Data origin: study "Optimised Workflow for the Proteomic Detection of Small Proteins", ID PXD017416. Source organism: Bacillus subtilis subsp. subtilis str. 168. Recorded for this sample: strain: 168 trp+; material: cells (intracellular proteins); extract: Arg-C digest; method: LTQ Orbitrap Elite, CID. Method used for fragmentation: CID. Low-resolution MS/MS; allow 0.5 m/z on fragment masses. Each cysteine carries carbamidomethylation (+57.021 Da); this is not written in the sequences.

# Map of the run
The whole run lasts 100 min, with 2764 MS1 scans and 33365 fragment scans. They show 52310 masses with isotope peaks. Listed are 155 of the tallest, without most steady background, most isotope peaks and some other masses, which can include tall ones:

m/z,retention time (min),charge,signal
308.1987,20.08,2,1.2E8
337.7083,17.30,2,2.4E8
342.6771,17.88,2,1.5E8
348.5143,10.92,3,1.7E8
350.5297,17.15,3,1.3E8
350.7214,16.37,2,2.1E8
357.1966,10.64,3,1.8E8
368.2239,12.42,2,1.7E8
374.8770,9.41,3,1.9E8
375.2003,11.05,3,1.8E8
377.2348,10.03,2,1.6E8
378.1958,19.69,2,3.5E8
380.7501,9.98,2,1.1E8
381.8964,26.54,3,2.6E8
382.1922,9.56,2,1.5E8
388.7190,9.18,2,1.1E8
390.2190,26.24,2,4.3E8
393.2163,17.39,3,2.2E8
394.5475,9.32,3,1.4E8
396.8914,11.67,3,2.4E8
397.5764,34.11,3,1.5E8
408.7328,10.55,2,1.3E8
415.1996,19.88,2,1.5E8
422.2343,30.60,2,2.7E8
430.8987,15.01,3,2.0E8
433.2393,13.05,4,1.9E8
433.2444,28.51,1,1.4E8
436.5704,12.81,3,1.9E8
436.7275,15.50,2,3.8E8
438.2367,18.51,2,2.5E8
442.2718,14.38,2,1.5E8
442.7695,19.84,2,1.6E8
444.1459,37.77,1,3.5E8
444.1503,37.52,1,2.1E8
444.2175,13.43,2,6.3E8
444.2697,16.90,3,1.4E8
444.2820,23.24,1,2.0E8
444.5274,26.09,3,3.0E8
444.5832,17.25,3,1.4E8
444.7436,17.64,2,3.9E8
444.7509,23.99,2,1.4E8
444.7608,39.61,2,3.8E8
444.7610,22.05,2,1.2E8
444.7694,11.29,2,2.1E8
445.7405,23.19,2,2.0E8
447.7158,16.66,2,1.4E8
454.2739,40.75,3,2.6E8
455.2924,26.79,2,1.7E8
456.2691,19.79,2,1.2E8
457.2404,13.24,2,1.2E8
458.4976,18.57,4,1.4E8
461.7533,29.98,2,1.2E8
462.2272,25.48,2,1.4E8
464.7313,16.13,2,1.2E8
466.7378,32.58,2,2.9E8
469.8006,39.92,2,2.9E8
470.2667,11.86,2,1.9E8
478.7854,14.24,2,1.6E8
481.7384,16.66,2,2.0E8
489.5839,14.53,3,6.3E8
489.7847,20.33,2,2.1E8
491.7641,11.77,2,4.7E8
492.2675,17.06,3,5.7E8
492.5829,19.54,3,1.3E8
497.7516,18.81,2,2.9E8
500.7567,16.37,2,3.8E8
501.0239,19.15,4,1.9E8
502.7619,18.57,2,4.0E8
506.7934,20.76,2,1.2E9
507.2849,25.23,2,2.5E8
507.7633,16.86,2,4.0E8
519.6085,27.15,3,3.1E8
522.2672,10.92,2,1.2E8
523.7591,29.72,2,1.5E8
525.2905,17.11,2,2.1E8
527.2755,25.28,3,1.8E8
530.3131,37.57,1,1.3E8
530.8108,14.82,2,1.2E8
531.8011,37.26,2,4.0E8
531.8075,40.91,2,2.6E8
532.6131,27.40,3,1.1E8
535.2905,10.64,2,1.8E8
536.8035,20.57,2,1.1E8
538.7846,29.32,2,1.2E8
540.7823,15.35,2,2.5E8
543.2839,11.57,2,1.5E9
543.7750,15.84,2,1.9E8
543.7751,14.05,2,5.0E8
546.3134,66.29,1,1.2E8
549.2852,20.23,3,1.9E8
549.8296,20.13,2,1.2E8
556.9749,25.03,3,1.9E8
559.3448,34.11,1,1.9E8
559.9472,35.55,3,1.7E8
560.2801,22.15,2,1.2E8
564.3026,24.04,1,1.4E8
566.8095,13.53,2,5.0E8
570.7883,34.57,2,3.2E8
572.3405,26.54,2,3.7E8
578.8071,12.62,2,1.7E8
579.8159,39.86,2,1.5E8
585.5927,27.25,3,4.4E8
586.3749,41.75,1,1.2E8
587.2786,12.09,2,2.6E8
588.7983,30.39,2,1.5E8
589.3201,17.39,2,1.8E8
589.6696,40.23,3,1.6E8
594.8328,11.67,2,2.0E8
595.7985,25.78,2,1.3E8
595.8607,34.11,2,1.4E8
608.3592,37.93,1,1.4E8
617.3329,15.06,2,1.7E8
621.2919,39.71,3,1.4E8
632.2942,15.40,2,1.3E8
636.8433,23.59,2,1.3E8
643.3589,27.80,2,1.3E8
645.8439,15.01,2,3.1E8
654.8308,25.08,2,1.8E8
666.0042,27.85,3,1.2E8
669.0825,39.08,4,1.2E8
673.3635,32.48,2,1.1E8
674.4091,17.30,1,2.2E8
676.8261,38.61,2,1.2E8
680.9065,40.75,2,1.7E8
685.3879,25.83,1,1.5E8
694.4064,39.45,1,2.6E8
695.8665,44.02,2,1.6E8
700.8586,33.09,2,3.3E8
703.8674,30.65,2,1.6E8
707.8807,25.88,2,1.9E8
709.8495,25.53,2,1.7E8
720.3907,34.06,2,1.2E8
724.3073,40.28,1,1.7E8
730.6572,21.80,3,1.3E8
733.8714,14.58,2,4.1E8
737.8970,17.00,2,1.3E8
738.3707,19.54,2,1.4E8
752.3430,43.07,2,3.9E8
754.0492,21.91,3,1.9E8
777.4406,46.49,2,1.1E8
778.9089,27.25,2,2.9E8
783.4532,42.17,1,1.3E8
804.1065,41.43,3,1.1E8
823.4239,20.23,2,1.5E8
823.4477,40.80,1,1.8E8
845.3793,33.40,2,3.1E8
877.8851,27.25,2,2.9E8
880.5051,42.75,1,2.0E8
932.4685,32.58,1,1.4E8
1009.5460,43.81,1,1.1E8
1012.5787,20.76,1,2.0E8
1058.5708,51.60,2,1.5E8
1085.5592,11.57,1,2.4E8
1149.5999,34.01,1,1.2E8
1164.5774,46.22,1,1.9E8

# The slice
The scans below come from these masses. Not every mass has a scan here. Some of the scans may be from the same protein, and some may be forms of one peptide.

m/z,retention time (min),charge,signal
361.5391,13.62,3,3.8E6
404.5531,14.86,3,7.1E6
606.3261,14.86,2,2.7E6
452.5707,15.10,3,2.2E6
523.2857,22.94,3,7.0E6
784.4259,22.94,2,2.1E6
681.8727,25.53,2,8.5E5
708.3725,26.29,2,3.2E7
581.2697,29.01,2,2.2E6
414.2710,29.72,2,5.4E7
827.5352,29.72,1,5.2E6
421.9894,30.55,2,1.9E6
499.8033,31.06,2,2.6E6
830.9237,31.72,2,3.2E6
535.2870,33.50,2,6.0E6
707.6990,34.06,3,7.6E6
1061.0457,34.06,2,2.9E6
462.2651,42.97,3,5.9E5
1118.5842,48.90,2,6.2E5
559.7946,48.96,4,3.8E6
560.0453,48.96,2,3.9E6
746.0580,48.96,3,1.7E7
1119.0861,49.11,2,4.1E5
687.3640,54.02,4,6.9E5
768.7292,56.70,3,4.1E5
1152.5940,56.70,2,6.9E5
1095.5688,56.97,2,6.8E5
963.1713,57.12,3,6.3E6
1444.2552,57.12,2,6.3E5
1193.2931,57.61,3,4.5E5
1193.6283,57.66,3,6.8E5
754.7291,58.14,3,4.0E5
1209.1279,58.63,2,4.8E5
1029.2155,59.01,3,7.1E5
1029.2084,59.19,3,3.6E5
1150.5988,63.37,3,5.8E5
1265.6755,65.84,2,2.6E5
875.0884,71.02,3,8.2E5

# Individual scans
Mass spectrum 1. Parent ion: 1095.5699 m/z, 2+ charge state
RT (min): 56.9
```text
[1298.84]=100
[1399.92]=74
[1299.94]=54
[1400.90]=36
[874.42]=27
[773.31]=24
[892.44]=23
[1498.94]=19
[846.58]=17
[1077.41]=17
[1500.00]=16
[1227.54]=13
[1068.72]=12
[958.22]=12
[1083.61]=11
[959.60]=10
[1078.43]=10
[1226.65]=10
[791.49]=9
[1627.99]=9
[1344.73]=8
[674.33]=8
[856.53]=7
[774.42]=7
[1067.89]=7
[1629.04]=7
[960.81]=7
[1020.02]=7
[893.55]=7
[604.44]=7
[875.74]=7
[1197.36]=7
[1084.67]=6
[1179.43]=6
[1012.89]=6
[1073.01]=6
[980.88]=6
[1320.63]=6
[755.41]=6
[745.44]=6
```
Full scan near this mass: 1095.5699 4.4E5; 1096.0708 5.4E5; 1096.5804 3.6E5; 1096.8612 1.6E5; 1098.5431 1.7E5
Call: GFAEGTEVTPELLLETGVISK
How sure: 0.99
Source protein: Large ribosomal subunit protein uL15 (rplO, P19946)
Peak identities: y6 = 604.44, b7-H2O = 674.33, b8-H2O = 773.31, b8 = 791.49, y8 = 846.58, b9-H2O = 874.42, b9 = 892.44, y18²⁺ = 958.22, y9 = 959.60, y12 = 1298.84, y12 13C = 1299.94, b13 = 1344.73, y13 = 1399.92, y13 13C = 1400.90, y14 = 1498.94, y14 13C = 1500.00, y15 = 1627.99, y15 13C = 1629.04

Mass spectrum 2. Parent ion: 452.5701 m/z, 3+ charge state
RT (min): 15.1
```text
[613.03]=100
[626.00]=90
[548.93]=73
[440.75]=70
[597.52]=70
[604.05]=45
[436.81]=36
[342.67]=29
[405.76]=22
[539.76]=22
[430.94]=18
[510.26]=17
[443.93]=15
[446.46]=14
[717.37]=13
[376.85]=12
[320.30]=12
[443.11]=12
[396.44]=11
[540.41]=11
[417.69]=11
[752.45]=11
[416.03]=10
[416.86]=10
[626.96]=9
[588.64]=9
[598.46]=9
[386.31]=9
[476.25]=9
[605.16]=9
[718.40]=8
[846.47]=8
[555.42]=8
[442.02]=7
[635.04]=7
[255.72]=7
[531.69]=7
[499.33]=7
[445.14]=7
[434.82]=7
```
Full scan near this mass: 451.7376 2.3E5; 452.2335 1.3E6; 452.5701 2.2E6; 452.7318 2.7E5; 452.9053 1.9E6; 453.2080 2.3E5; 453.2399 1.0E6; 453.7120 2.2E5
Call: MKLHELKPSEGS
How sure: 0.99
Source protein: Large ribosomal subunit protein uL15 (rplO, P19946)
Peak identities: b4²⁺ = 255.72, b5²⁺ = 320.30, b6²⁺ = 376.85, b11³⁺ = 417.69, b7²⁺ = 440.75, y5 = 476.25, b4 = 510.26, y10²⁺ = 548.93, b10²⁺ = 597.52, y6 or y11-H2O²⁺ = 604.05, y11²⁺ = 613.03, b11²⁺ = 626.00, y7 = 717.37, b6 = 752.45, y8 = 846.47

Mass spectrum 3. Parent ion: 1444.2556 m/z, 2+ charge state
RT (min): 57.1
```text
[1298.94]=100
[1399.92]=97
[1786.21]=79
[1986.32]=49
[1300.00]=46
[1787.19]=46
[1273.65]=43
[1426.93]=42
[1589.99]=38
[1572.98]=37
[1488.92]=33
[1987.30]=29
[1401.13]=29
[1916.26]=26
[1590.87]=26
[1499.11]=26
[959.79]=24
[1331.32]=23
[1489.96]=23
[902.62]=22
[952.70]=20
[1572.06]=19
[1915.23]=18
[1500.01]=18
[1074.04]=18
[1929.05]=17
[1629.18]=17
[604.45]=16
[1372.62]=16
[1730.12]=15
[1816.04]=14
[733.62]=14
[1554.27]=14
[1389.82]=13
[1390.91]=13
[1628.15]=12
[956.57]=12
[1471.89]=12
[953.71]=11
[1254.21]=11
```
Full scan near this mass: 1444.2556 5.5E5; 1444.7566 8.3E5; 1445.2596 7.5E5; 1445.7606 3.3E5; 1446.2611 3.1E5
Compared with scan 1, this peptide measures about 697.37 Da heavier. The peaks in common include that scan's y6, y9, y12, y13, y14 and y15. Shifted by that mass: that scan's b8 to 1488.92 (b14 here), b9 to 1589.99 (b15 here).
Call: NLDKLNGFAEGTEVTPELLLETGVISK
How sure: 0.90
Source protein: Large ribosomal subunit protein uL15 (rplO, P19946)
Peak identities: y6 = 604.45, y7 = 733.62, b8 = 902.62, y9 = 959.79, y24²⁺ = 1273.65, y12 = 1298.94, y12 13C = 1300.00, b13 = 1389.82, b13 13C = 1390.91, y13 = 1399.92, b14-NH3 = 1471.89, b14 = 1488.92, b14 13C = 1489.96, y14 = 1499.11, y14 13C = 1500.01, b15-H2O = 1572.06, b15-NH3 = 1572.98, b15 = 1589.99, b15 13C = 1590.87, y15 = 1628.15, y17 = 1786.21, y17 13C = 1787.19, b17 = 1816.04, y18 = 1915.23, b18 = 1929.05, y19 = 1986.32, y19 13C = 1987.30

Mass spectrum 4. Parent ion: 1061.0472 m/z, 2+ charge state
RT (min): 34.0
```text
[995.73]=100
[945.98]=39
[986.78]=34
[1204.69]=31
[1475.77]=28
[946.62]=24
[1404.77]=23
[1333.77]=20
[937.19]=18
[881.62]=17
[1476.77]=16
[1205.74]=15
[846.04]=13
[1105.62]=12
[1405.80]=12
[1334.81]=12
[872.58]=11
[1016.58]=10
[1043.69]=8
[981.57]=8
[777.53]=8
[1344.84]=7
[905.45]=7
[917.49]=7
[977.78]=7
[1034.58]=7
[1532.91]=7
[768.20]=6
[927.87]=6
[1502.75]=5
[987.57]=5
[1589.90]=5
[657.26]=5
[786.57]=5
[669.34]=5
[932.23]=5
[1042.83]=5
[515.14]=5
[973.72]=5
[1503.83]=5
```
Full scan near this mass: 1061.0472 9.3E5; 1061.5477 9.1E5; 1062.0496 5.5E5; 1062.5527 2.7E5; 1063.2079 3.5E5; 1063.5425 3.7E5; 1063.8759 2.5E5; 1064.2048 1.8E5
Call: ANKFSASAKEAVEAAGGTAEVI
How sure: 0.99
Source protein: Large ribosomal subunit protein uL15 (rplO, P19946)
Peak identities: b8 = 777.53, b18²⁺ = 846.04, b19-H2O²⁺ = 872.58, b19²⁺ = 881.62, b9 = 905.45, y10 = 917.49, b20-H2O²⁺ = 937.19, b20²⁺ = 945.98, b21-H2O²⁺ = 986.78, b21²⁺ = 995.73, y11 or b10-H2O = 1016.58, b10 = 1034.58, b11 = 1105.62, b12 = 1204.69, b12 13C = 1205.74, b13 = 1333.77, b13 13C = 1334.81, y14 = 1344.84, b14 = 1404.77, b14 13C = 1405.80, b15 = 1475.77, b15 13C = 1476.77, y16 = 1502.75, y16 13C = 1503.83, b16 = 1532.91, b17 = 1589.90

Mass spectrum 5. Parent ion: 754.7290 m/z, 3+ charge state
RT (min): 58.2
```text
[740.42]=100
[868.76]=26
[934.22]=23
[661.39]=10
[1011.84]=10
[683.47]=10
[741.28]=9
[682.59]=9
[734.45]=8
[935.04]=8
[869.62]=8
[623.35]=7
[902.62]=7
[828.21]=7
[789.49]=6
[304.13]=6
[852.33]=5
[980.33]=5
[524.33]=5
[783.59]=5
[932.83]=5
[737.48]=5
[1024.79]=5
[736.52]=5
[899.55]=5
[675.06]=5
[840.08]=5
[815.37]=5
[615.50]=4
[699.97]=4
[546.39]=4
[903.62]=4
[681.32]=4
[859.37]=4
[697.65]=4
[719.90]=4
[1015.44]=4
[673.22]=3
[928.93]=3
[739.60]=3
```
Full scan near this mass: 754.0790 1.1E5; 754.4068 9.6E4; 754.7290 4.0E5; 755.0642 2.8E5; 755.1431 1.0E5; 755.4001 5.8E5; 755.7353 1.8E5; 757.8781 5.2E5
Call: [+26.0157]-TLSAKGISDFNSILKDIEER
How sure: 0.80
Alternative assignments: another sequence or form - 0.20
Source protein: Enoyl-[acyl-carrier-protein] reductase [NADH] FabI (fabI, P54616), if the peptide is right
Peak identities: y2 = 304.13, y4 = 546.39, y5 = 661.39, y11²⁺ = 682.59, b14²⁺ = 737.48, y13²⁺ = 783.59, y6 = 789.49, y14²⁺ = 840.08, y15²⁺ = 868.76, b9 = 899.55, y7 = 902.62, y7 13C = 903.62, b18²⁺ = 980.33, y18²⁺ = 1011.84

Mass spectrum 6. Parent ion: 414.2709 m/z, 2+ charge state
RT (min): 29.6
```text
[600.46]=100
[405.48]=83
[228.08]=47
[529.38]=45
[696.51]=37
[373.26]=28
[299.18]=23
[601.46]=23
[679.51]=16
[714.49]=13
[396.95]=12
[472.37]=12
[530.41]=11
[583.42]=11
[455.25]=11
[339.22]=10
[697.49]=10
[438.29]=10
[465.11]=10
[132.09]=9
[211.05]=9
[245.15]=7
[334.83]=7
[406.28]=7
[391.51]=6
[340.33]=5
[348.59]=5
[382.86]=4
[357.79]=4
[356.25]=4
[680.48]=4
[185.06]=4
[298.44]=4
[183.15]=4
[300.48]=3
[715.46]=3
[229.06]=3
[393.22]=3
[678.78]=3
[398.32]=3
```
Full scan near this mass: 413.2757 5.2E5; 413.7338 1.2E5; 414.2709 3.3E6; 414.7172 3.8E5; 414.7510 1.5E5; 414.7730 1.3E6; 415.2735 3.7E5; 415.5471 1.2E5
Call: LNAGVKIL
How sure: 0.99
Source protein: Large ribosomal subunit protein uL15 (rplO, P19946)
Peak identities: y1 = 132.09, b2-NH3 = 211.05, b2 = 228.08, y2 = 245.15, b3 = 299.18, b4-NH3 = 339.22, y7²⁺ = 357.79, y3 = 373.26, precursor-H2O²⁺ = 405.48, b5-NH3 = 438.29, b5 = 455.25, y4 = 472.37, y5 = 529.38, y5 13C = 530.41, b6 or y6-NH3 = 583.42, y6 = 600.46, y6 13C = 601.46, b7-NH3 = 679.51, b7-NH3 13C = 680.48, b7 = 696.51, b7 13C = 697.49, y7 = 714.49, y7 13C = 715.46

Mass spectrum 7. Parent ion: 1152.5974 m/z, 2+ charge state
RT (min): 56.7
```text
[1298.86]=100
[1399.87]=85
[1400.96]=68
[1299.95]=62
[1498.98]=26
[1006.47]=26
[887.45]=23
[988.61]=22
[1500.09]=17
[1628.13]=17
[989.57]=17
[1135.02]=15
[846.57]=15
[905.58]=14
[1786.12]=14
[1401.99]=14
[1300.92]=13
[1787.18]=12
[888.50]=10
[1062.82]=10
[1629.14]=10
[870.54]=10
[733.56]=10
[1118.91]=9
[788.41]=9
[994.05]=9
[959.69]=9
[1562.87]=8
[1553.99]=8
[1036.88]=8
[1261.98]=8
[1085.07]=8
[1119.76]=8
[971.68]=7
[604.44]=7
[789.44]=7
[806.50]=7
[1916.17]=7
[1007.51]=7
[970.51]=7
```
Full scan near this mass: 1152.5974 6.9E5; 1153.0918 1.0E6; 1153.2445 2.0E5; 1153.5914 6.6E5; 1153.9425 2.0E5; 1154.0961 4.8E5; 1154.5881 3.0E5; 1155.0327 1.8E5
Against scan 1, this peptide measures about 114.06 Da heavier. Recurring here: that scan's y6, y8, y9, y12, y13, y14 and y15. Shifted by that mass: scan 1's b8 to 905.58 (b9 here), b9 to 1006.47 (b10 here).
Call: NGFAEGTEVTPELLLETGVISK
How sure: 0.90
Source protein: Large ribosomal subunit protein uL15 (rplO, P19946)
Peak identities: y6 = 604.44, y7 = 733.56, b8-H2O = 788.41, b8 = 806.50, y8 = 846.57, b9-H2O = 887.45, b9 = 905.58, y9 = 959.69, b10-H2O = 988.61, b10 = 1006.47, b10 13C = 1007.51, y12 = 1298.86, y12 13C = 1299.95, y13 = 1399.87, y13 13C = 1400.96, y14 = 1498.98, y14 13C = 1500.09, b15-H2O = 1553.99, y15 = 1628.13, y15 13C = 1629.14, y17 = 1786.12, y17 13C = 1787.18

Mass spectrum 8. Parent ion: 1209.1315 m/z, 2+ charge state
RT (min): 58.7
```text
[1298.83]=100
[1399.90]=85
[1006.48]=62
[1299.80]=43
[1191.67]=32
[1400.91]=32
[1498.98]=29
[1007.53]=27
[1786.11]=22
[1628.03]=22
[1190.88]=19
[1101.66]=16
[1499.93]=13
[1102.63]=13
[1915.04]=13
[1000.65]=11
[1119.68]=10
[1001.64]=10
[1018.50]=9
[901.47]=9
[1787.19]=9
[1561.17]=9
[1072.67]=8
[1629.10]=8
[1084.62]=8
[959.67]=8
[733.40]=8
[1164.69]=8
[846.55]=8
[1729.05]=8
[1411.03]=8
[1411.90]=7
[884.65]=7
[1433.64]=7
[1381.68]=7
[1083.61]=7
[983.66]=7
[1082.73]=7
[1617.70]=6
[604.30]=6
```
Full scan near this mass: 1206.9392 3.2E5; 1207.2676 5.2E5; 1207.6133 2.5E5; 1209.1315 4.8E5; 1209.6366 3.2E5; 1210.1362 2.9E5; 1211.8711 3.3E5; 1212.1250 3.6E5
Compared with scan 7, this peptide measures about 113.07 Da heavier. Recurring here: that scan's y7, y8, y9, y12, y13, y14, y15 and y17. Moved by the same mass: scan 7's b9 to 1018.50 (b10 here), b10 to 1119.68 (b11 here).
Call: LNGFAEGTEVTPELLLETGVISK
How sure: 0.99
Source protein: Large ribosomal subunit protein uL15 (rplO, P19946)
Peak identities: y7 = 733.40, y8 = 846.55, y17-H2O²⁺ = 884.65, b9-H2O = 901.47, y9 = 959.67, b10-H2O = 1000.65, b10 = 1018.50, y10 = 1072.67, b11-H2O = 1101.66, b11-H2O 13C = 1102.63, b11 = 1119.68, y12 = 1298.83, y12 13C = 1299.80, y13 = 1399.90, y13 13C = 1400.91, y14 = 1498.98, y14 13C = 1499.93, y15 = 1628.03, y15 13C = 1629.10, y16 = 1729.05, y17 = 1786.11, y17 13C = 1787.19, b18 or y18 = 1915.04

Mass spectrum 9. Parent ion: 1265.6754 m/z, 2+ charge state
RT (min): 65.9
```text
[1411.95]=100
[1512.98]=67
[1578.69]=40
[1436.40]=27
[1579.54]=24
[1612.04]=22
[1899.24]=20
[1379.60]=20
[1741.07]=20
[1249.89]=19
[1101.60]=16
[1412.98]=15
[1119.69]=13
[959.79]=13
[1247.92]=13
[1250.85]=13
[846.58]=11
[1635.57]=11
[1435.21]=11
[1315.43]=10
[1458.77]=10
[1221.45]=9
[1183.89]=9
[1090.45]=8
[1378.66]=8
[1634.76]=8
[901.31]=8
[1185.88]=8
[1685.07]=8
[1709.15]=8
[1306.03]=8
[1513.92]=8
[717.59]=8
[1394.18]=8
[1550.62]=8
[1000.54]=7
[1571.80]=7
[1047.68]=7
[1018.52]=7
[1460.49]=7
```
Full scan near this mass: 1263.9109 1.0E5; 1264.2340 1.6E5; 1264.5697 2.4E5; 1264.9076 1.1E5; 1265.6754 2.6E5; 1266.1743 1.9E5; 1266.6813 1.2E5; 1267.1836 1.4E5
Relative to scan 8, this peptide measures about 113.09 Da heavier. Shared peaks include that scan's b10 and b11. Shifted by that mass: scan 8's y7 to 846.58 (y8 here), y8 to 959.79 (y9 here), y10 to 1185.88 (y11 here), y12 to 1411.95 (y13 here), y13 to 1512.98 (y14 here).
Call: LNGFAEGTEVTPELLLETGVISKL
How sure: 0.90
Source protein: Large ribosomal subunit protein uL15 (rplO, P19946)
Peak identities: y7 = 717.59, y8 = 846.58, y9 = 959.79, b10-H2O = 1000.54, b10 = 1018.52, b11-H2O = 1101.60, b11 = 1119.69, y11 = 1185.88, y13 = 1411.95, y13 13C = 1412.98, b14 = 1458.77, y14 = 1512.98, y14 13C = 1513.92, b15 = 1571.80, y15 = 1612.04, b16 = 1685.07, y16 = 1741.07, y18 = 1899.24

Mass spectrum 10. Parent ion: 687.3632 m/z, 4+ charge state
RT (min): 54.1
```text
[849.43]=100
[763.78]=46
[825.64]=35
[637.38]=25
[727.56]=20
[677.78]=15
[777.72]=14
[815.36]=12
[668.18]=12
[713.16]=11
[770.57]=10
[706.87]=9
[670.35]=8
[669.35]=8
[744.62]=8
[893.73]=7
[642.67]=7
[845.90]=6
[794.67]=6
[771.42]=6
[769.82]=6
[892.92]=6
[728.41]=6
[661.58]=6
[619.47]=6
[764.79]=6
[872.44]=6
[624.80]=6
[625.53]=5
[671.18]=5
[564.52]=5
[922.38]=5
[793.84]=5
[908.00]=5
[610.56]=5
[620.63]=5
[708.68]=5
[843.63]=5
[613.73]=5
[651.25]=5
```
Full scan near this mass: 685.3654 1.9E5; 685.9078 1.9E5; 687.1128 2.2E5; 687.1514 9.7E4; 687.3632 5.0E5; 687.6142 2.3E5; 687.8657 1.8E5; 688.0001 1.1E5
Call: SIAWGIARSLHEAGARLIFTYAGER isolated at M+1
How sure: 0.80
Alternative assignments: another sequence or form - 0.20
Source protein: Enoyl-[acyl-carrier-protein] reductase [NADH] FabI (fabI, P54616), if the peptide is right
Peak identities: y12²⁺ = 677.78, y19³⁺ = 706.87, y13²⁺ = 713.16, y21³⁺ = 763.78, y14²⁺ = 777.72, y22³⁺ = 825.64, y23³⁺ = 849.43

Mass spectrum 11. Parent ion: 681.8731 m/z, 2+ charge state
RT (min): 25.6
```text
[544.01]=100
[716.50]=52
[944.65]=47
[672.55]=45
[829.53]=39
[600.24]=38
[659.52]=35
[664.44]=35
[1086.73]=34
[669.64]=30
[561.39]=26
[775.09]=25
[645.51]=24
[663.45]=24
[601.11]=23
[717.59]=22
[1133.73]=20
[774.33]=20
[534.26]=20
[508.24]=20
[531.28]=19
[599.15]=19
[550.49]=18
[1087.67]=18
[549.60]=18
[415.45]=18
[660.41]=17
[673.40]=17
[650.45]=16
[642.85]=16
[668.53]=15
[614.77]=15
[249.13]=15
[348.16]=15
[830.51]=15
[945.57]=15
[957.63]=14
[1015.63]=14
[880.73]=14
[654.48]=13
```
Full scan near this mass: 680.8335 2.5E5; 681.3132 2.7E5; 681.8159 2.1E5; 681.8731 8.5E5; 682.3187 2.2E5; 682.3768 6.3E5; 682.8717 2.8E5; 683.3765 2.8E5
Call: YLAADLGKENIR
How sure: 0.99
Source protein: Enoyl-[acyl-carrier-protein] reductase [NADH] FabI (fabI, P54616)
Peak identities: a2 = 249.13, b3 = 348.16, y7²⁺ = 415.45, y4 = 531.28, b5 = 534.26, y10²⁺ = 544.01, y11²⁺ = 600.24, y5 = 659.52, y5 13C = 660.41, precursor-H2O²⁺ = 672.55, y6 = 716.50, y6 13C = 717.59, y7 = 829.53, y7 13C = 830.51, y8 = 944.65, y8 13C = 945.57, y9 = 1015.63, y10 = 1086.73, y10 13C = 1087.67

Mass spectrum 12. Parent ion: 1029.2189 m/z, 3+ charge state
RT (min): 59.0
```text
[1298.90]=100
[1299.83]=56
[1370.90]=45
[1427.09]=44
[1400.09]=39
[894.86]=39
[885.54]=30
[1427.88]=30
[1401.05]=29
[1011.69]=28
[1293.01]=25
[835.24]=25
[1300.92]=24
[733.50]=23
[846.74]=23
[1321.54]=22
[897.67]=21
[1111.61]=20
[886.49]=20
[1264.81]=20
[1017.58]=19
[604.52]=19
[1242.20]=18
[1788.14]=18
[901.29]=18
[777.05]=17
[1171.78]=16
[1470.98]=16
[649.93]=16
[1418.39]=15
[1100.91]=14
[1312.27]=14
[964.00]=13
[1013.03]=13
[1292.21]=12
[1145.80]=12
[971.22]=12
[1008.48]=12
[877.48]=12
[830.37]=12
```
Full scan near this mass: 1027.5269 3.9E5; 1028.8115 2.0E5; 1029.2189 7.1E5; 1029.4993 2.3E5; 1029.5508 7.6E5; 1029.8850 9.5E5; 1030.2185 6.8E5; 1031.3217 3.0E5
Against scan 3, the neutral mass is about 198.14 Da heavier. Shared peaks include that scan's y6, y7, y12 and y13. Moved by the same mass: that scan's b8 to 1100.91 (b10 here), b15 to 1788.14 (b17 here).
Call: VVNLDKLNGFAEGTEVTPELLLETGVISK
How sure: 0.90
Source protein: Large ribosomal subunit protein uL15 (rplO, P19946)
Peak identities: y6 = 604.52, y7 = 733.50, b16-H2O²⁺ = 835.24, y8 = 846.74, b17²⁺ = 894.86, b10 = 1100.91, b11 = 1171.78, b24²⁺ = 1292.21, y12 = 1298.90, y12 13C = 1299.83, y13 = 1400.09, y13 13C = 1401.05, b27²⁺ = 1427.09, b17 = 1788.14

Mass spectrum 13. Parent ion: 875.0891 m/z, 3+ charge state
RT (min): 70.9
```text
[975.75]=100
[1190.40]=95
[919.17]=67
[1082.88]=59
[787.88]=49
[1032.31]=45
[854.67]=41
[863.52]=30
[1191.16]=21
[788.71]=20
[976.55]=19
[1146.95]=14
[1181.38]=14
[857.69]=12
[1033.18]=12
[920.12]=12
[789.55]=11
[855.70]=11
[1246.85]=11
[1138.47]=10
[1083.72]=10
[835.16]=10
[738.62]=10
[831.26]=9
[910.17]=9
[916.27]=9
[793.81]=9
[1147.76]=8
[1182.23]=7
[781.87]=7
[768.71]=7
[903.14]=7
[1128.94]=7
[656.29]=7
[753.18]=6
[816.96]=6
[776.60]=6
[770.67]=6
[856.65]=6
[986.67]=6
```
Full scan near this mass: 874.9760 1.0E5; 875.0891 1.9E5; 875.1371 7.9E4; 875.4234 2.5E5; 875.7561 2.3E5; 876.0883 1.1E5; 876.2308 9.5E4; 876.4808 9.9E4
Call: MLSQTLLEMTEQMIEVAEKGADR
How sure: 0.90
Source protein: Uncharacterized protein YppE (yppE, P50833)
Peak identities: b6-H2O = 656.29, y13²⁺ = 738.62, b13²⁺ = 768.71, y21³⁺ = 793.81, y15²⁺ = 854.67, y16²⁺ = 919.17, y17²⁺ = 975.75, y18²⁺ = 1032.31, y19²⁺ = 1082.88, y20²⁺ = 1146.95, y21²⁺ = 1190.40, y22²⁺ = 1246.85

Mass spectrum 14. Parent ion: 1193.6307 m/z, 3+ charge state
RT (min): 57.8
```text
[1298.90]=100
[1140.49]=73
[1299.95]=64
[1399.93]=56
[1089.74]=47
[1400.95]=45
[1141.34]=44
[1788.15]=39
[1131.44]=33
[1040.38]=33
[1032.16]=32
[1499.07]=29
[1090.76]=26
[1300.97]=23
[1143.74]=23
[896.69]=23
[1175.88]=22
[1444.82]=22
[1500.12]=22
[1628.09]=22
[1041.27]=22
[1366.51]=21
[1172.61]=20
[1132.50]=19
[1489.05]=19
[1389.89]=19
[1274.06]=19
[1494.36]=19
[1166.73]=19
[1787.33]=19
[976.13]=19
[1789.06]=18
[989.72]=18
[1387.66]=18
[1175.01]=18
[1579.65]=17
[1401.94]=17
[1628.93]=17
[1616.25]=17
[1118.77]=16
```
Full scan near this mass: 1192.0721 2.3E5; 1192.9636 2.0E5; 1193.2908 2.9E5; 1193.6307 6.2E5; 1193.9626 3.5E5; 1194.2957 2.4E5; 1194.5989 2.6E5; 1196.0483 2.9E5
Call: KEYAVVNLDKLN[+0.9840]GFAEGTEVTPELLLETGVISK isolated at M+1
How sure: 0.85
Alternative assignments: another sequence or form - 0.15
Source protein: Large ribosomal subunit protein uL15 (rplO, P19946)
Peak identities: b18²⁺ = 976.13, b19²⁺ = 1040.38, b21²⁺ = 1140.49, b10-NH3 = 1143.74, y24²⁺ or b11 = 1274.06, y12 = 1298.90, y12 13C = 1299.95, y13 = 1399.93, y13 13C = 1400.95, y27²⁺ = 1444.82, y28²⁺ = 1494.36, y14 = 1499.07, y14 13C = 1500.12, y30²⁺ = 1579.65, y15 = 1628.09, y15 13C = 1628.93

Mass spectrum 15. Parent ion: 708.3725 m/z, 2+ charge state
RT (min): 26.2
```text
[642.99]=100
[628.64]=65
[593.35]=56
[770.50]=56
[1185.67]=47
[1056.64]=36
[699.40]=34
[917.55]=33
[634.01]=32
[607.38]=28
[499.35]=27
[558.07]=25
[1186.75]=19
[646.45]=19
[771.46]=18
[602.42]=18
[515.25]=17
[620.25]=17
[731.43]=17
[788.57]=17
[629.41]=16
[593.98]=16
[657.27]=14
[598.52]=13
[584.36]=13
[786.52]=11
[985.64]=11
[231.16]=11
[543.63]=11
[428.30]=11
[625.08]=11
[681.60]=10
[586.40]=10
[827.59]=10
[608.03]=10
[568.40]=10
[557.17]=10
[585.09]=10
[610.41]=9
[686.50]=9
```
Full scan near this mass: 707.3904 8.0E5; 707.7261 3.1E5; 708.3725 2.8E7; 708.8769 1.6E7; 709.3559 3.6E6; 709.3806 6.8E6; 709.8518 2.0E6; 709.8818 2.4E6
Relative to scan 4, this peptide measures about 705.35 Da lighter. Recurring here: that scan's y10. Shifted by that mass, divided by the ion's charge: that scan's b12 to 499.35 (b5 here), b15 to 770.50 (b8 here), b16 to 827.59 (b9 here), b20²⁺ to 593.35 (b13²⁺ here), b21²⁺ to 642.99 (b14²⁺ here).
Call: AKEAVEAAGGTAEVI
How sure: 0.99
Source protein: Large ribosomal subunit protein uL15 (rplO, P19946)
Peak identities: y2 = 231.16, b5 = 499.35, b13²⁺ = 593.35, b6-H2O = 610.41, b14²⁺ = 642.99, y7 = 646.45, b8 = 770.50, b8 13C = 771.46, y9 = 788.57, b9 = 827.59, y10 = 917.55, b11 = 985.64, b12 = 1056.64, b13 = 1185.67, b13 13C = 1186.75

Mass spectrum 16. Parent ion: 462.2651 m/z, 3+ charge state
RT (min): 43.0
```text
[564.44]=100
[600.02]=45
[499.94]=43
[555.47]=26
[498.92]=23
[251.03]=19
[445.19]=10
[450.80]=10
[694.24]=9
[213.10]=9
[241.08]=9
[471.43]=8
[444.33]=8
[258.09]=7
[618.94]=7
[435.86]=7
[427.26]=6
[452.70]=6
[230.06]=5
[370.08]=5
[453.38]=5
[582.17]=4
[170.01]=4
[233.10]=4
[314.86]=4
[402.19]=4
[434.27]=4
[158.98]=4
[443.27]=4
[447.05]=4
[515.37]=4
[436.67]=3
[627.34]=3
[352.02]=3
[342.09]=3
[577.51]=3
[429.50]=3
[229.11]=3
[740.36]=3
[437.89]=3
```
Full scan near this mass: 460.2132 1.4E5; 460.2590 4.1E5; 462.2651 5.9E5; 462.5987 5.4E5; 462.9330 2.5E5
Call: WAEGALELIKVR
How sure: 0.99
Source protein: Uncharacterized protein YppE (yppE, P50833)
Peak identities: a2 = 230.06, b2-NH3 = 241.08, b2 = 258.09, y3 = 402.19, b4 = 444.33, y8²⁺ = 471.43, y9²⁺ = 499.94, y10-H2O²⁺ = 555.47, y10²⁺ = 564.44, y11²⁺ = 600.02

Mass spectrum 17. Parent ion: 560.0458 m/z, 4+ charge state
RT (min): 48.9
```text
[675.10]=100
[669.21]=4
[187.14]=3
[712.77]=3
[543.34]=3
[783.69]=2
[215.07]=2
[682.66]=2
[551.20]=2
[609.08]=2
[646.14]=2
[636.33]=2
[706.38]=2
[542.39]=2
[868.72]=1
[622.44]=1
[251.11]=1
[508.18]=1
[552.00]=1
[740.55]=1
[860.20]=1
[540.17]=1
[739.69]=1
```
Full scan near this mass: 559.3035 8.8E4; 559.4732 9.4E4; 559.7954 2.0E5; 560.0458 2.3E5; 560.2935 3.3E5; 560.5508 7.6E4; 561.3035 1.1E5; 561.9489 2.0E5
Call: TLSAKGISDFN[+0.9840]SILKDIEER
How sure: 0.50
Alternative assignments: TLSAKGISDFNSILKDIEER isolated at M+1 - 0.40
Either deamidation, or the instrument picked a heavier isotope.
Source protein: Enoyl-[acyl-carrier-protein] reductase [NADH] FabI (fabI, P54616)
Peak identities, taking the likeliest candidate: b2 = 215.07, y18³⁺ = 675.10, y19³⁺ = 712.77, y13²⁺ = 783.69

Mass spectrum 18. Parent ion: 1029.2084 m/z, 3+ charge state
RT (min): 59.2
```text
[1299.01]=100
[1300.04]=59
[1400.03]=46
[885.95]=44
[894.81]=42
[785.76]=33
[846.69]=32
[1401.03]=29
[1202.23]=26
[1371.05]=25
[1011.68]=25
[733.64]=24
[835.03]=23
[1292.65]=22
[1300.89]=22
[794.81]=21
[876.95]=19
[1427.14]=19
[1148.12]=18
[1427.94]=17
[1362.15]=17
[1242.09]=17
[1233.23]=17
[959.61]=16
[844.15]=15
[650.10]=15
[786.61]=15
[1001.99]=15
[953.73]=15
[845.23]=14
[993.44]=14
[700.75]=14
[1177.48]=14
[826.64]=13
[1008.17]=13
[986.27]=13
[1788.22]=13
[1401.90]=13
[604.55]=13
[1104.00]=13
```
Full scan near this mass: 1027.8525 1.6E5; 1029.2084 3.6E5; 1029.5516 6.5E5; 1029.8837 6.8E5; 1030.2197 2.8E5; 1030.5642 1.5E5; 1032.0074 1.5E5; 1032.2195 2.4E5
Same precursor as scan 12 and at about the same time. Recurring here: that scan's b17²⁺, b24²⁺, b27²⁺, y6, y7, y8, y12 and y13.
Call: VVNLDKLNGFAEGTEVTPELLLETGVISK
How sure: 0.90
Source protein: Large ribosomal subunit protein uL15 (rplO, P19946)
Peak identities: y6 = 604.55, y12²⁺ = 650.10, y13²⁺ = 700.75, y7 = 733.64, b15-H2O²⁺ = 785.76, b15²⁺ = 794.81, b16-H2O²⁺ = 835.03, b16²⁺ = 844.15, y8 = 846.69, b17²⁺ = 894.81, b9 = 953.73, b22²⁺ = 1177.48, b23²⁺ = 1242.09, b24²⁺ = 1292.65, y12 = 1299.01, y12 13C = 1300.04, y13 = 1400.03, y13 13C = 1401.03, b27²⁺ = 1427.14, b17 = 1788.22

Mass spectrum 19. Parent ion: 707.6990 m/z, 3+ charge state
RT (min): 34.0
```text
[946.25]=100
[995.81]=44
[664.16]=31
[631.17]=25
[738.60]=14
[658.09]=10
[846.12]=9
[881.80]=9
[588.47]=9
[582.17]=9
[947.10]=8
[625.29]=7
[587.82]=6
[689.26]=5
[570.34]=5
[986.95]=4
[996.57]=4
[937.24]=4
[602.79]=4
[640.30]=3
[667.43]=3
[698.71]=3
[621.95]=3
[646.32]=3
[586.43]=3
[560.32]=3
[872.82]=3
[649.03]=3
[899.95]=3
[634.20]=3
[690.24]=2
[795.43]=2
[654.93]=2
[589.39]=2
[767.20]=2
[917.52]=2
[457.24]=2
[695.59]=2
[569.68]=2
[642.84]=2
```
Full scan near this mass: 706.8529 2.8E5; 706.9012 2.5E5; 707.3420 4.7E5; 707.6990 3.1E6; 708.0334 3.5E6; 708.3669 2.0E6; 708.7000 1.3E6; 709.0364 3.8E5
The same neutral mass as scan 4, at another charge and at about the same time. The peaks in common include that scan's b18²⁺, b19²⁺, b20²⁺, b21²⁺ and y10.
Call: ANKFSASAKEAVEAAGGTAEVI
How sure: 0.90
Source protein: Large ribosomal subunit protein uL15 (rplO, P19946)
Peak identities: b19-H2O³⁺ = 582.17, b12²⁺ = 602.79, b20³⁺ = 631.17, y7 = 646.32, b21³⁺ = 664.16, b13²⁺ = 667.43, b15²⁺ = 738.60, b17²⁺ = 795.43, b18²⁺ = 846.12, b19²⁺ = 881.80, y10 = 917.52, b20²⁺ = 946.25, b21²⁺ = 995.81

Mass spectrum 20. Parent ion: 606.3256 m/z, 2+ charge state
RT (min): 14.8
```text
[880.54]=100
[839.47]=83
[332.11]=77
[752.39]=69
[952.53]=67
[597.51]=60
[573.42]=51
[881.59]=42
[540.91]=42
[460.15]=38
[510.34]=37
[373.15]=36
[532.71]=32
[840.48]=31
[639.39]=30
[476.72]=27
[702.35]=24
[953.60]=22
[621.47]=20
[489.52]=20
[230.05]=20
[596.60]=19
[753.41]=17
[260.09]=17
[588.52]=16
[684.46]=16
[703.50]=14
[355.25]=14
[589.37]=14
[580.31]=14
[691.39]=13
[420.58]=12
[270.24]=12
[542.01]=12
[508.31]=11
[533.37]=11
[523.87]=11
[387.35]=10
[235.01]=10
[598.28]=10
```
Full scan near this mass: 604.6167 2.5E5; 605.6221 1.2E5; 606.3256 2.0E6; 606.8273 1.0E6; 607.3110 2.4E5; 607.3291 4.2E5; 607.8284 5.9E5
Relative to scan 2, this peptide measures about 144.05 Da lighter. Shared peaks include that scan's b4 and b6. Moved by the same mass, divided by the ion's charge: that scan's y5 to 332.11 (y3 here), y7 to 573.42 (y5 here), y8 to 702.35 (y6 here), y10²⁺ to 476.72 (y8²⁺ here), y11²⁺ to 540.91 (y9²⁺ here).
Call: MKLHELKPSE
How sure: 0.99
Source protein: Large ribosomal subunit protein uL15 (rplO, P19946)
Peak identities: y2 = 235.01, b2 = 260.09, y3 = 332.11, b3-H2O = 355.25, b3 = 373.15, y4 = 460.15, y8²⁺ = 476.72, b8²⁺ = 489.52, b4 = 510.34, y9²⁺ = 540.91, y5 = 573.42, precursor-H2O²⁺ = 597.51, b5 = 639.39, y6 = 702.35, y6 13C = 703.50, b6 = 752.39, b6 13C = 753.41, y7 = 839.47, y7 13C = 840.48, b7 = 880.54, b7 13C = 881.59, y8 = 952.53, y8 13C = 953.60

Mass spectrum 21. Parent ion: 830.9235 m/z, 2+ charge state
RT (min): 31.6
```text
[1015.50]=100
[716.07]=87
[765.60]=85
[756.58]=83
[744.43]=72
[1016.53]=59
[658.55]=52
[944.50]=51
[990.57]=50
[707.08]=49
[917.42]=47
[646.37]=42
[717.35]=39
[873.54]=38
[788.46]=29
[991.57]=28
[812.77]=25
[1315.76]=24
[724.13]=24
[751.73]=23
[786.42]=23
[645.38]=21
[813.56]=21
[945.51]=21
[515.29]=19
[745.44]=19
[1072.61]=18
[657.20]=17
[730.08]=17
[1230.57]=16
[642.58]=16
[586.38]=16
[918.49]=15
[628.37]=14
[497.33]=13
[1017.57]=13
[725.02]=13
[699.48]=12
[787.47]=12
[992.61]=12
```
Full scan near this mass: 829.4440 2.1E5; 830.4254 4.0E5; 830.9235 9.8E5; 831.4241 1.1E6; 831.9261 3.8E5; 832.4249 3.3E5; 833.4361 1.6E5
Relative to scan 15, the neutral mass is about 245.10 Da heavier. The peaks in common include scan 15's y7, y9 and y10. Moved by the same mass, divided by the ion's charge: scan 15's b5 to 744.43 (b8 here), b8 to 1015.50 (b11 here), b9 to 1072.61 (b12 here), b11 to 1230.57 (b14 here), b13²⁺ to 716.07 (b16²⁺ here).
Call: SASAKEAVEAAGGTAEVI
How sure: 0.99
Source protein: Large ribosomal subunit protein uL15 (rplO, P19946)
Peak identities: y5-NH3 = 515.29, y7-H2O or b7-NH3 = 628.37, b7 = 645.38, y7 = 646.37, y8-H2O or y15-H2O²⁺ = 699.48, b16²⁺ = 716.07, y8 = 717.35, b8 = 744.43, b8 13C = 745.44, b17²⁺ = 765.60, y9 = 788.46, b9 = 873.54, y10 = 917.42, y10 13C = 918.49, b10 = 944.50, b10 13C = 945.51, b11 = 1015.50, y11 = 1016.53, y11 13C = 1017.57, b12 = 1072.61, b14 = 1230.57

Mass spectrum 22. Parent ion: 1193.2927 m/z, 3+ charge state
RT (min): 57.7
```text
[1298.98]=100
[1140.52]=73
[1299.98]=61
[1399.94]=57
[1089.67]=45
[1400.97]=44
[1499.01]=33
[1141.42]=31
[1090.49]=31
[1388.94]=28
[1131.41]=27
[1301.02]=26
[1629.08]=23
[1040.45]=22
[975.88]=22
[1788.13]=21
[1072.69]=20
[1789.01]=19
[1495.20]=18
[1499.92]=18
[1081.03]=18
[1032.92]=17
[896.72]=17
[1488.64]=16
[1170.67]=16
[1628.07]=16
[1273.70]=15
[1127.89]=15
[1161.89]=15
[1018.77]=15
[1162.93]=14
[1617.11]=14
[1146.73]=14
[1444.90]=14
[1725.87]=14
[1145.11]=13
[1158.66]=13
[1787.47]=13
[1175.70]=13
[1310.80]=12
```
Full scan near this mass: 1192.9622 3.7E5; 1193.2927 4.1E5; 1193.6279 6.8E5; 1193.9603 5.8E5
Against scan 12, the neutral mass is about 492.22 Da heavier. Shared peaks include scan 12's y12 and y13. Shifted by that mass, divided by the ion's charge: scan 12's b17²⁺ to 1140.52 (b21²⁺ here).
Call: KEYAVVNLDKLN[+0.9840]GFAEGTEVTPELLLETGVISK
How sure: 0.70
Alternative assignments: KEYAVVN[+0.9840]LDKLNGFAEGTEVTPELLLETGVISK - 0.05; another sequence or form - 0.25
The doubt is over which residue is modified.
Source protein: Large ribosomal subunit protein uL15 (rplO, P19946), if the peptide is right
Peak identities, taking the likeliest candidate: y10 = 1072.69, b21²⁺ = 1140.52, b11 or y24²⁺ = 1273.70, y12 = 1298.98, y12 13C = 1299.98, b12 = 1388.94, y13 = 1399.94, y13 13C = 1400.97, y27²⁺ = 1444.90, y14 = 1499.01, y14 13C = 1499.92, y15 = 1628.07, y32²⁺ = 1725.87

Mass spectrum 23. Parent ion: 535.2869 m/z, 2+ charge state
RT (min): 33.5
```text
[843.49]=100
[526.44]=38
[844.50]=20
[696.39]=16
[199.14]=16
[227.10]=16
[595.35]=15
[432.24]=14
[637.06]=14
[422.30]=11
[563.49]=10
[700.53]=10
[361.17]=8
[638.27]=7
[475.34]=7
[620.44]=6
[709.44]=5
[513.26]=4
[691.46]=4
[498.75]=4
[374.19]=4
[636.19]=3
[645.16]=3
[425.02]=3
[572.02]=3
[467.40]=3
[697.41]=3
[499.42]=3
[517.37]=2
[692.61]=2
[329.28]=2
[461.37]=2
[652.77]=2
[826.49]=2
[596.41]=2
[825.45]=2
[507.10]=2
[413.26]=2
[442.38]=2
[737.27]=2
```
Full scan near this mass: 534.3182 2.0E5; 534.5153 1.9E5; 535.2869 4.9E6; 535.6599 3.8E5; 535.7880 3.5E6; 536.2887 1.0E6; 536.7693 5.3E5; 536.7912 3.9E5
Call: LIFTYAGER
How sure: 0.99
Source protein: Enoyl-[acyl-carrier-protein] reductase [NADH] FabI (fabI, P54616)
Peak identities: a2 = 199.14, b2 = 227.10, y3 = 361.17, b3 = 374.19, y7²⁺ = 422.30, y4 = 432.24, b4 = 475.34, precursor-H2O²⁺ = 526.44, y5 = 595.35, y5 13C = 596.41, b5-H2O = 620.44, b6-H2O = 691.46, b6-H2O 13C = 692.61, y6 = 696.39, y6 13C = 697.41, b6 = 709.44, y7-H2O = 825.45, y7-NH3 = 826.49, y7 = 843.49, y7 13C = 844.50

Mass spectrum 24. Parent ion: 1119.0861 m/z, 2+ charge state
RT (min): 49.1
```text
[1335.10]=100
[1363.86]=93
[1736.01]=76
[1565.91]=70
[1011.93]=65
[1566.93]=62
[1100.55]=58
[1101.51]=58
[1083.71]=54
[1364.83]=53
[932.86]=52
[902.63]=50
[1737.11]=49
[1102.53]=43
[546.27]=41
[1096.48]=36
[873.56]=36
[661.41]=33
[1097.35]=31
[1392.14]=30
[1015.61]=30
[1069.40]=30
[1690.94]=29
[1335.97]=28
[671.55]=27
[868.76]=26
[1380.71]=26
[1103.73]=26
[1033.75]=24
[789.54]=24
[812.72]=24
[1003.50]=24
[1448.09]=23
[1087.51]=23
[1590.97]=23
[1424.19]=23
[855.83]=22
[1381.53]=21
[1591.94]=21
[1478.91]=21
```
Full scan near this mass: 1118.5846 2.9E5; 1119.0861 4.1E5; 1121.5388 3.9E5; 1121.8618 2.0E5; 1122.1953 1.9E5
Call: TLSAKGISDFNSILKDIEER isolated at M+1
How sure: 0.95
Alternative assignments: TLSAKGISDFN[+0.9840]SILKDIEER - 0.05
Either deamidation, or the instrument picked a heavier isotope.
Source protein: Enoyl-[acyl-carrier-protein] reductase [NADH] FabI (fabI, P54616)
Peak identities, taking the likeliest candidate: y4 = 546.27, y5 = 661.41, b7 = 671.55, y6 = 789.54, y15²⁺ = 868.76, b9 = 873.56, y7 = 902.63, y16²⁺ = 932.86, y18²⁺ = 1011.93, y8 = 1015.61, y11 = 1363.86, y11 13C = 1364.83, y12 = 1478.91, y13 = 1565.91, y13 13C = 1566.93, b16 = 1690.94, y15 = 1736.01, y15 13C = 1737.11

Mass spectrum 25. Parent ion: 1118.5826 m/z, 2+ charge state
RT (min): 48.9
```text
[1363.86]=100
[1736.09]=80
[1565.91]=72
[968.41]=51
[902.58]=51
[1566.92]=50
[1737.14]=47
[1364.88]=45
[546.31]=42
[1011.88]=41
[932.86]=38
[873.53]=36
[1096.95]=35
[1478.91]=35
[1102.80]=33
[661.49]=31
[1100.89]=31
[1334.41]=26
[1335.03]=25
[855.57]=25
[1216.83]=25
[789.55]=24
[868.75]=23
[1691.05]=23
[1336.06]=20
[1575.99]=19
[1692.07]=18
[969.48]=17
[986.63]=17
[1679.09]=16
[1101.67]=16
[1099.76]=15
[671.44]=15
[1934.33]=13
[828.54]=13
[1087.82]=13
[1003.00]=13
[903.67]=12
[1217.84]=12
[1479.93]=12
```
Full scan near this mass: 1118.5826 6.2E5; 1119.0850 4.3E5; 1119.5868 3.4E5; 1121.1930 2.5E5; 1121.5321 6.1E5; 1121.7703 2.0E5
Call: TLSAKGISDFNSILKDIEER
How sure: 0.99
Source protein: Enoyl-[acyl-carrier-protein] reductase [NADH] FabI (fabI, P54616)
Peak identities: y4 = 546.31, y5 = 661.49, b7 = 671.44, y6 = 789.55, b9-H2O = 855.57, y15²⁺ = 868.75, b9 = 873.53, y7 = 902.58, y7 13C = 903.67, y16²⁺ = 932.86, y17²⁺ = 968.41, y18²⁺ = 1011.88, y9 = 1102.80, y10 = 1216.83, y10 13C = 1217.84, y11 = 1363.86, y11 13C = 1364.88, y12 = 1478.91, y12 13C = 1479.93, y13 = 1565.91, y13 13C = 1566.92, b15 = 1575.99, y14 = 1679.09, b16 = 1691.05, b16 13C = 1692.07, y15 = 1736.09, y15 13C = 1737.14

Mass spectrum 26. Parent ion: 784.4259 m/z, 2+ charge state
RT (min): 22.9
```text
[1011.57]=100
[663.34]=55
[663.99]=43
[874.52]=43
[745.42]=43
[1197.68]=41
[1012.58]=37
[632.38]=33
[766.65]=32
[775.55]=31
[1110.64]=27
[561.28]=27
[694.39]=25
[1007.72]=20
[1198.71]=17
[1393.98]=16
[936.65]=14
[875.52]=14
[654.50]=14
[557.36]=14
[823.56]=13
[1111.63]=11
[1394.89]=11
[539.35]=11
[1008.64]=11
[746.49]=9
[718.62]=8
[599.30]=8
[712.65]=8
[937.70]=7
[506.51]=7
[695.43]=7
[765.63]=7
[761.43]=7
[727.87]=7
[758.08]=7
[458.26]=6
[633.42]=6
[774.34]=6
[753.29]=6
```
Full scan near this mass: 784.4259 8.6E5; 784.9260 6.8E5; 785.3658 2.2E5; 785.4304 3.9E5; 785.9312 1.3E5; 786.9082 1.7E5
Call: LEKSVHELAGTLDR
How sure: 0.99
Source protein: Enoyl-[acyl-carrier-protein] reductase [NADH] FabI (fabI, P54616)
Peak identities: b4 = 458.26, y9²⁺ = 506.51, b5-H2O = 539.35, b5 = 557.36, y5 = 561.28, y11²⁺ = 599.30, y6 = 632.38, y6 13C = 633.42, y12-H2O²⁺ = 654.50, y12²⁺ = 663.34, b6 = 694.39, b6 13C = 695.43, y13²⁺ = 727.87, y7 = 745.42, y7 13C = 746.49, precursor-H2O²⁺ = 775.55, b7 = 823.56, y8 = 874.52, y8 13C = 875.52, b8 = 936.65, b8 13C = 937.70, b9 = 1007.72, b9 13C = 1008.64, y9 = 1011.57, y9 13C = 1012.58, y10 = 1110.64, y10 13C = 1111.63, y11 = 1197.68, y11 13C = 1198.71

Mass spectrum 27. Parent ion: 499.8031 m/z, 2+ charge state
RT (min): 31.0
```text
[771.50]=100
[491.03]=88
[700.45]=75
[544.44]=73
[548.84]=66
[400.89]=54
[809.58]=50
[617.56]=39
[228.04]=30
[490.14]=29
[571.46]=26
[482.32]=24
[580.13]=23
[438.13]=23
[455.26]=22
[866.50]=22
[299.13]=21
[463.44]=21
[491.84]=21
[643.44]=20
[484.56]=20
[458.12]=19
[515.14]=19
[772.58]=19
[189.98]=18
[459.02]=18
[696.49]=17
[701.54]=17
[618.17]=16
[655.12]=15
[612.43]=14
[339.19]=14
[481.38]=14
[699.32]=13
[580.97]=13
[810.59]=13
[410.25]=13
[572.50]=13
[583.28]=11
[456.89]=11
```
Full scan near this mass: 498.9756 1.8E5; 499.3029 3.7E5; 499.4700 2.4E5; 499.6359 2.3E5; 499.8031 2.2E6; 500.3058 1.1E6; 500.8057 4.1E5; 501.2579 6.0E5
Against scan 6, this peptide measures about 171.06 Da heavier. Shared peaks include scan 6's b2, b3, b5 and b7. Shifted by that mass: that scan's y3 to 544.44 (y5 here), y4 to 643.44 (y6 here), y5 to 700.45 (y7 here), y6 to 771.50 (y8 here).
Call: LNAGVKILGN
How sure: 0.99
Source protein: Large ribosomal subunit protein uL15 (rplO, P19946)
Peak identities: y2 = 189.98, b2 = 228.04, b3 = 299.13, b4-NH3 = 339.19, b5 = 455.26, precursor-H2O²⁺ = 491.03, y5 = 544.44, b6 = 583.28, y6 = 643.44, b7 = 696.49, y7 = 700.45, y7 13C = 701.54, y8 = 771.50, y8 13C = 772.58, b8 = 809.58, b8 13C = 810.59, b9 = 866.50

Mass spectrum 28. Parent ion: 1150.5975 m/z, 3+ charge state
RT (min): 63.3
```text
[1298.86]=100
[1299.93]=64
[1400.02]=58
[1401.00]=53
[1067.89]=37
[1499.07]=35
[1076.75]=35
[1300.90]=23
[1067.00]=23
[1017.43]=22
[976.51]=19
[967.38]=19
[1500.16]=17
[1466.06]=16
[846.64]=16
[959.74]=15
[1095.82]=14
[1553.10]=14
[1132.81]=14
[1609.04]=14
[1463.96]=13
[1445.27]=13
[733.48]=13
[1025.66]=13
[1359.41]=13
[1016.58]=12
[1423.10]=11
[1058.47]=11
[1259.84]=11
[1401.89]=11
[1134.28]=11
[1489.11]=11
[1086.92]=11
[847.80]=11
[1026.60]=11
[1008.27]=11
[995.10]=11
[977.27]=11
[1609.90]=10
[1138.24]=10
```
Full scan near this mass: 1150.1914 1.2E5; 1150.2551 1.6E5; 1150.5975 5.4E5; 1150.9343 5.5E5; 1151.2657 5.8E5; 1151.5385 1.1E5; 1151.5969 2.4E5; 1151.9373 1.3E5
Compared with scan 12, this peptide measures about 364.14 Da heavier. The peaks in common include scan 12's y7, y8, y12 and y13. Shifted by that mass, divided by the ion's charge: that scan's b17²⁺ to 1076.75 (b20²⁺ here), b27²⁺ to 1609.04 (b30²⁺ here).
Call: EYAVVNLDKLN[+0.9840]GFAEGTEVTPELLLETGVISK
How sure: 0.60
Alternative assignments: EYAVVN[+0.9840]LDKLNGFAEGTEVTPELLLETGVISK - 0.10; another sequence or form - 0.30
The doubt is over which residue is modified.
Source protein: Large ribosomal subunit protein uL15 (rplO, P19946), if the peptide is right
Peak identities, taking the likeliest candidate: y7 = 733.48, y8 = 846.64, y8 13C = 847.80, y9 = 959.74, b18²⁺ = 976.51, b20²⁺ = 1076.75, y21²⁺ = 1095.82, y12 = 1298.86, y12 13C = 1299.93, b25²⁺ = 1359.41, y13 = 1400.02, y13 13C = 1401.00, y14 = 1499.07, y14 13C = 1500.16, b30²⁺ = 1609.04

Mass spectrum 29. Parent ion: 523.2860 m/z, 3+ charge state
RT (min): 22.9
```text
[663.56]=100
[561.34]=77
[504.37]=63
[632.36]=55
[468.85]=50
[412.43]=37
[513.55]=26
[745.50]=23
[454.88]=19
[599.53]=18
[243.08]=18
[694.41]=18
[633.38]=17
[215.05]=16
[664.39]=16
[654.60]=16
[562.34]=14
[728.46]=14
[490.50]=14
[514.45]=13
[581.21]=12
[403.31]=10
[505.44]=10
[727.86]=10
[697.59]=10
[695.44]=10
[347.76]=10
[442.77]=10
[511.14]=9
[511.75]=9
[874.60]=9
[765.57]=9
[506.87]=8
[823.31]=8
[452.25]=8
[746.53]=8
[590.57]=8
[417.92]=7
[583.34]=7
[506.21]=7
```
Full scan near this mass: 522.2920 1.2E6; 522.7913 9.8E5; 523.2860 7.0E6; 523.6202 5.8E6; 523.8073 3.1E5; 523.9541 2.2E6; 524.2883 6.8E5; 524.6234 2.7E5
Same neutral mass as scan 26, in a different charge state and at about the same time. Shared peaks include scan 26's b6, y5, y6, y7, y8, y11²⁺, y12²⁺ and y13²⁺.
Call: LEKSVHELAGTLDR
How sure: 0.99
Source protein: Enoyl-[acyl-carrier-protein] reductase [NADH] FabI (fabI, P54616)
Peak identities: b2 = 243.08, b6²⁺ = 347.76, y3 = 403.31, b7²⁺ = 412.43, y12³⁺ = 442.77, b8²⁺ = 468.85, y4 or b9²⁺ = 504.37, y5 = 561.34, y5 13C = 562.34, b11²⁺ = 583.34, y11-H2O²⁺ = 590.57, y11²⁺ = 599.53, y6 = 632.36, y6 13C = 633.38, y12²⁺ = 663.56, b6 = 694.41, b6 13C = 695.44, b13²⁺ = 697.59, y13²⁺ = 727.86, y7 = 745.50, y7 13C = 746.53, y8 = 874.60

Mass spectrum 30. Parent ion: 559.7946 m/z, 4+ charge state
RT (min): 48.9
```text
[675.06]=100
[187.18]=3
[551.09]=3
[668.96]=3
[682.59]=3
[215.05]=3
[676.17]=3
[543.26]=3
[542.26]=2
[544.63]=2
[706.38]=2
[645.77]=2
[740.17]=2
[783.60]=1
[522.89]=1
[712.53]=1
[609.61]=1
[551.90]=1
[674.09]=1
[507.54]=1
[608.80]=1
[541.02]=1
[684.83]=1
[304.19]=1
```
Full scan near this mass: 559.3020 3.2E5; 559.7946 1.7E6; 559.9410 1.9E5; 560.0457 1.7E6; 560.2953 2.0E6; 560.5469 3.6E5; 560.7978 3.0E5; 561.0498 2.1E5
Call: TLSAKGISDFNSILKDIEER
How sure: 0.90
Source protein: Enoyl-[acyl-carrier-protein] reductase [NADH] FabI (fabI, P54616)
Peak identities: a2 = 187.18, b2 = 215.05, y18³⁺ = 675.06, y11²⁺ = 682.59

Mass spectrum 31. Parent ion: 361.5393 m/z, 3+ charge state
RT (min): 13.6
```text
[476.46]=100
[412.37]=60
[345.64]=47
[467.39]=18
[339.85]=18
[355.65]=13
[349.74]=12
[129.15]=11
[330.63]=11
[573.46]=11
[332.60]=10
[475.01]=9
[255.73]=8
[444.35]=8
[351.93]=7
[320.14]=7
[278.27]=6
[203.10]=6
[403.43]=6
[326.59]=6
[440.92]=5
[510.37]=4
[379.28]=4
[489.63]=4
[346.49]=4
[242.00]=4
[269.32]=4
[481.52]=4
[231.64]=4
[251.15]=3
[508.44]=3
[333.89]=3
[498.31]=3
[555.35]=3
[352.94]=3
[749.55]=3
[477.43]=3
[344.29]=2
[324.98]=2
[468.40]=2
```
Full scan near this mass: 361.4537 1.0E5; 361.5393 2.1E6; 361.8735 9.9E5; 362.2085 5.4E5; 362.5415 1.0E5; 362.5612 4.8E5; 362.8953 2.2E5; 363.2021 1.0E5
Against scan 20, the neutral mass is about 129.04 Da lighter. Recurring here: that scan's b4. Shifted by that mass, divided by the ion's charge: that scan's y3 to 203.10 (y2 here), y5 to 444.35 (y4 here), y6 to 573.46 (y5 here), y8²⁺ to 412.37 (y7²⁺ here), y9²⁺ to 476.46 (y8²⁺ here).
Call: MKLHELKPS
How sure: 0.99
Source protein: Large ribosomal subunit protein uL15 (rplO, P19946)
Peak identities: y2 = 203.10, b4²⁺ = 255.73, y7²⁺ = 412.37, b7²⁺ = 440.92, y4 = 444.35, y8-H2O²⁺ = 467.39, y8²⁺ = 476.46, b4 = 510.37, y5 = 573.46

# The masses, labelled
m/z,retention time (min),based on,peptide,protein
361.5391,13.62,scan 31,MKLHELKPS,rplO
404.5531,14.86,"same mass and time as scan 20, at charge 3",MKLHELKPSE,rplO
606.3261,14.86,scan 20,MKLHELKPSE,rplO
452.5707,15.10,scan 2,MKLHELKPSEGS,rplO
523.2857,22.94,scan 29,LEKSVHELAGTLDR,fabI
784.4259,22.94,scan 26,LEKSVHELAGTLDR,fabI
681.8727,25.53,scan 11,YLAADLGKENIR,fabI
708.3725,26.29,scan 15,AKEAVEAAGGTAEVI,rplO
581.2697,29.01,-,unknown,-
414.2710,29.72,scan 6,LNAGVKIL,rplO
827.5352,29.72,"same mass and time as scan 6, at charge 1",LNAGVKIL,rplO
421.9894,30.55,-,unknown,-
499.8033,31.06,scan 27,LNAGVKILGN,rplO
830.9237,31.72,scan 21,SASAKEAVEAAGGTAEVI,rplO
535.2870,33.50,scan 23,LIFTYAGER,fabI
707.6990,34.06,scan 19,ANKFSASAKEAVEAAGGTAEVI,rplO
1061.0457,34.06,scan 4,ANKFSASAKEAVEAAGGTAEVI,rplO
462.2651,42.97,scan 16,WAEGALELIKVR,yppE
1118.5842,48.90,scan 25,TLSAKGISDFNSILKDIEER,fabI
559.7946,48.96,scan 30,TLSAKGISDFNSILKDIEER,fabI
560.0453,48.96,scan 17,TLSAKGISDFN[+0.9840]SILKDIEER (uncertain),fabI
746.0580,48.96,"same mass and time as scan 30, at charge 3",TLSAKGISDFNSILKDIEER,fabI
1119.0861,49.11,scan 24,TLSAKGISDFNSILKDIEER isolated at M+1,fabI
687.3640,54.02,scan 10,SIAWGIARSLHEAGARLIFTYAGER isolated at M+1 (uncertain),"fabI, if the peptide is right"
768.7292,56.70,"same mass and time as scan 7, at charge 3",NGFAEGTEVTPELLLETGVISK,rplO
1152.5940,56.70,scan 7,NGFAEGTEVTPELLLETGVISK,rplO
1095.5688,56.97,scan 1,GFAEGTEVTPELLLETGVISK,rplO
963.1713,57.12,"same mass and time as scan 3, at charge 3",NLDKLNGFAEGTEVTPELLLETGVISK,rplO
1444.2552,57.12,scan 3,NLDKLNGFAEGTEVTPELLLETGVISK,rplO
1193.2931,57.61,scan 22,KEYAVVNLDKLN[+0.9840]GFAEGTEVTPELLLETGVISK (uncertain),"rplO, if the peptide is right"
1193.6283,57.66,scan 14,KEYAVVNLDKLN[+0.9840]GFAEGTEVTPELLLETGVISK isolated at M+1,rplO
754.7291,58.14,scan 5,[+26.0157]-TLSAKGISDFNSILKDIEER (uncertain),"fabI, if the peptide is right"
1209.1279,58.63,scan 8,LNGFAEGTEVTPELLLETGVISK,rplO
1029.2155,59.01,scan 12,VVNLDKLNGFAEGTEVTPELLLETGVISK,rplO
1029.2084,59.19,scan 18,VVNLDKLNGFAEGTEVTPELLLETGVISK,rplO
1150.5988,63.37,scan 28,EYAVVNLDKLN[+0.9840]GFAEGTEVTPELLLETGVISK (uncertain),"rplO, if the peptide is right"
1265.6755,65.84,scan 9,LNGFAEGTEVTPELLLETGVISKL,rplO
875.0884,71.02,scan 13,MLSQTLLEMTEQMIEVAEKGADR,yppE

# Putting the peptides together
- Scans 1, 2, 3, 4, 6, 7, 8, 9, 12, 14, 15, 18, 19, 20, 21, 27 and 31: 15 peptides of Large ribosomal subunit protein uL15 (rplO, P19946). These scans cover residues 1-12, 72-114 and 125-146 of its 146 residues. Scans 22 and 28 may belong here too.
- Scans 11, 17, 23, 24, 25, 26, 29 and 30: 4 peptides of Enoyl-[acyl-carrier-protein] reductase [NADH] FabI (fabI, P54616). These scans cover residues 36-58, 174-185 and 196-215 of its 258 residues. Scans 5 and 10 may belong here too.
- Scans 13 and 16: 2 peptides of Uncharacterized protein YppE (yppE, P50833). These scans cover residues 1-23 and 54-65 of its 123 residues.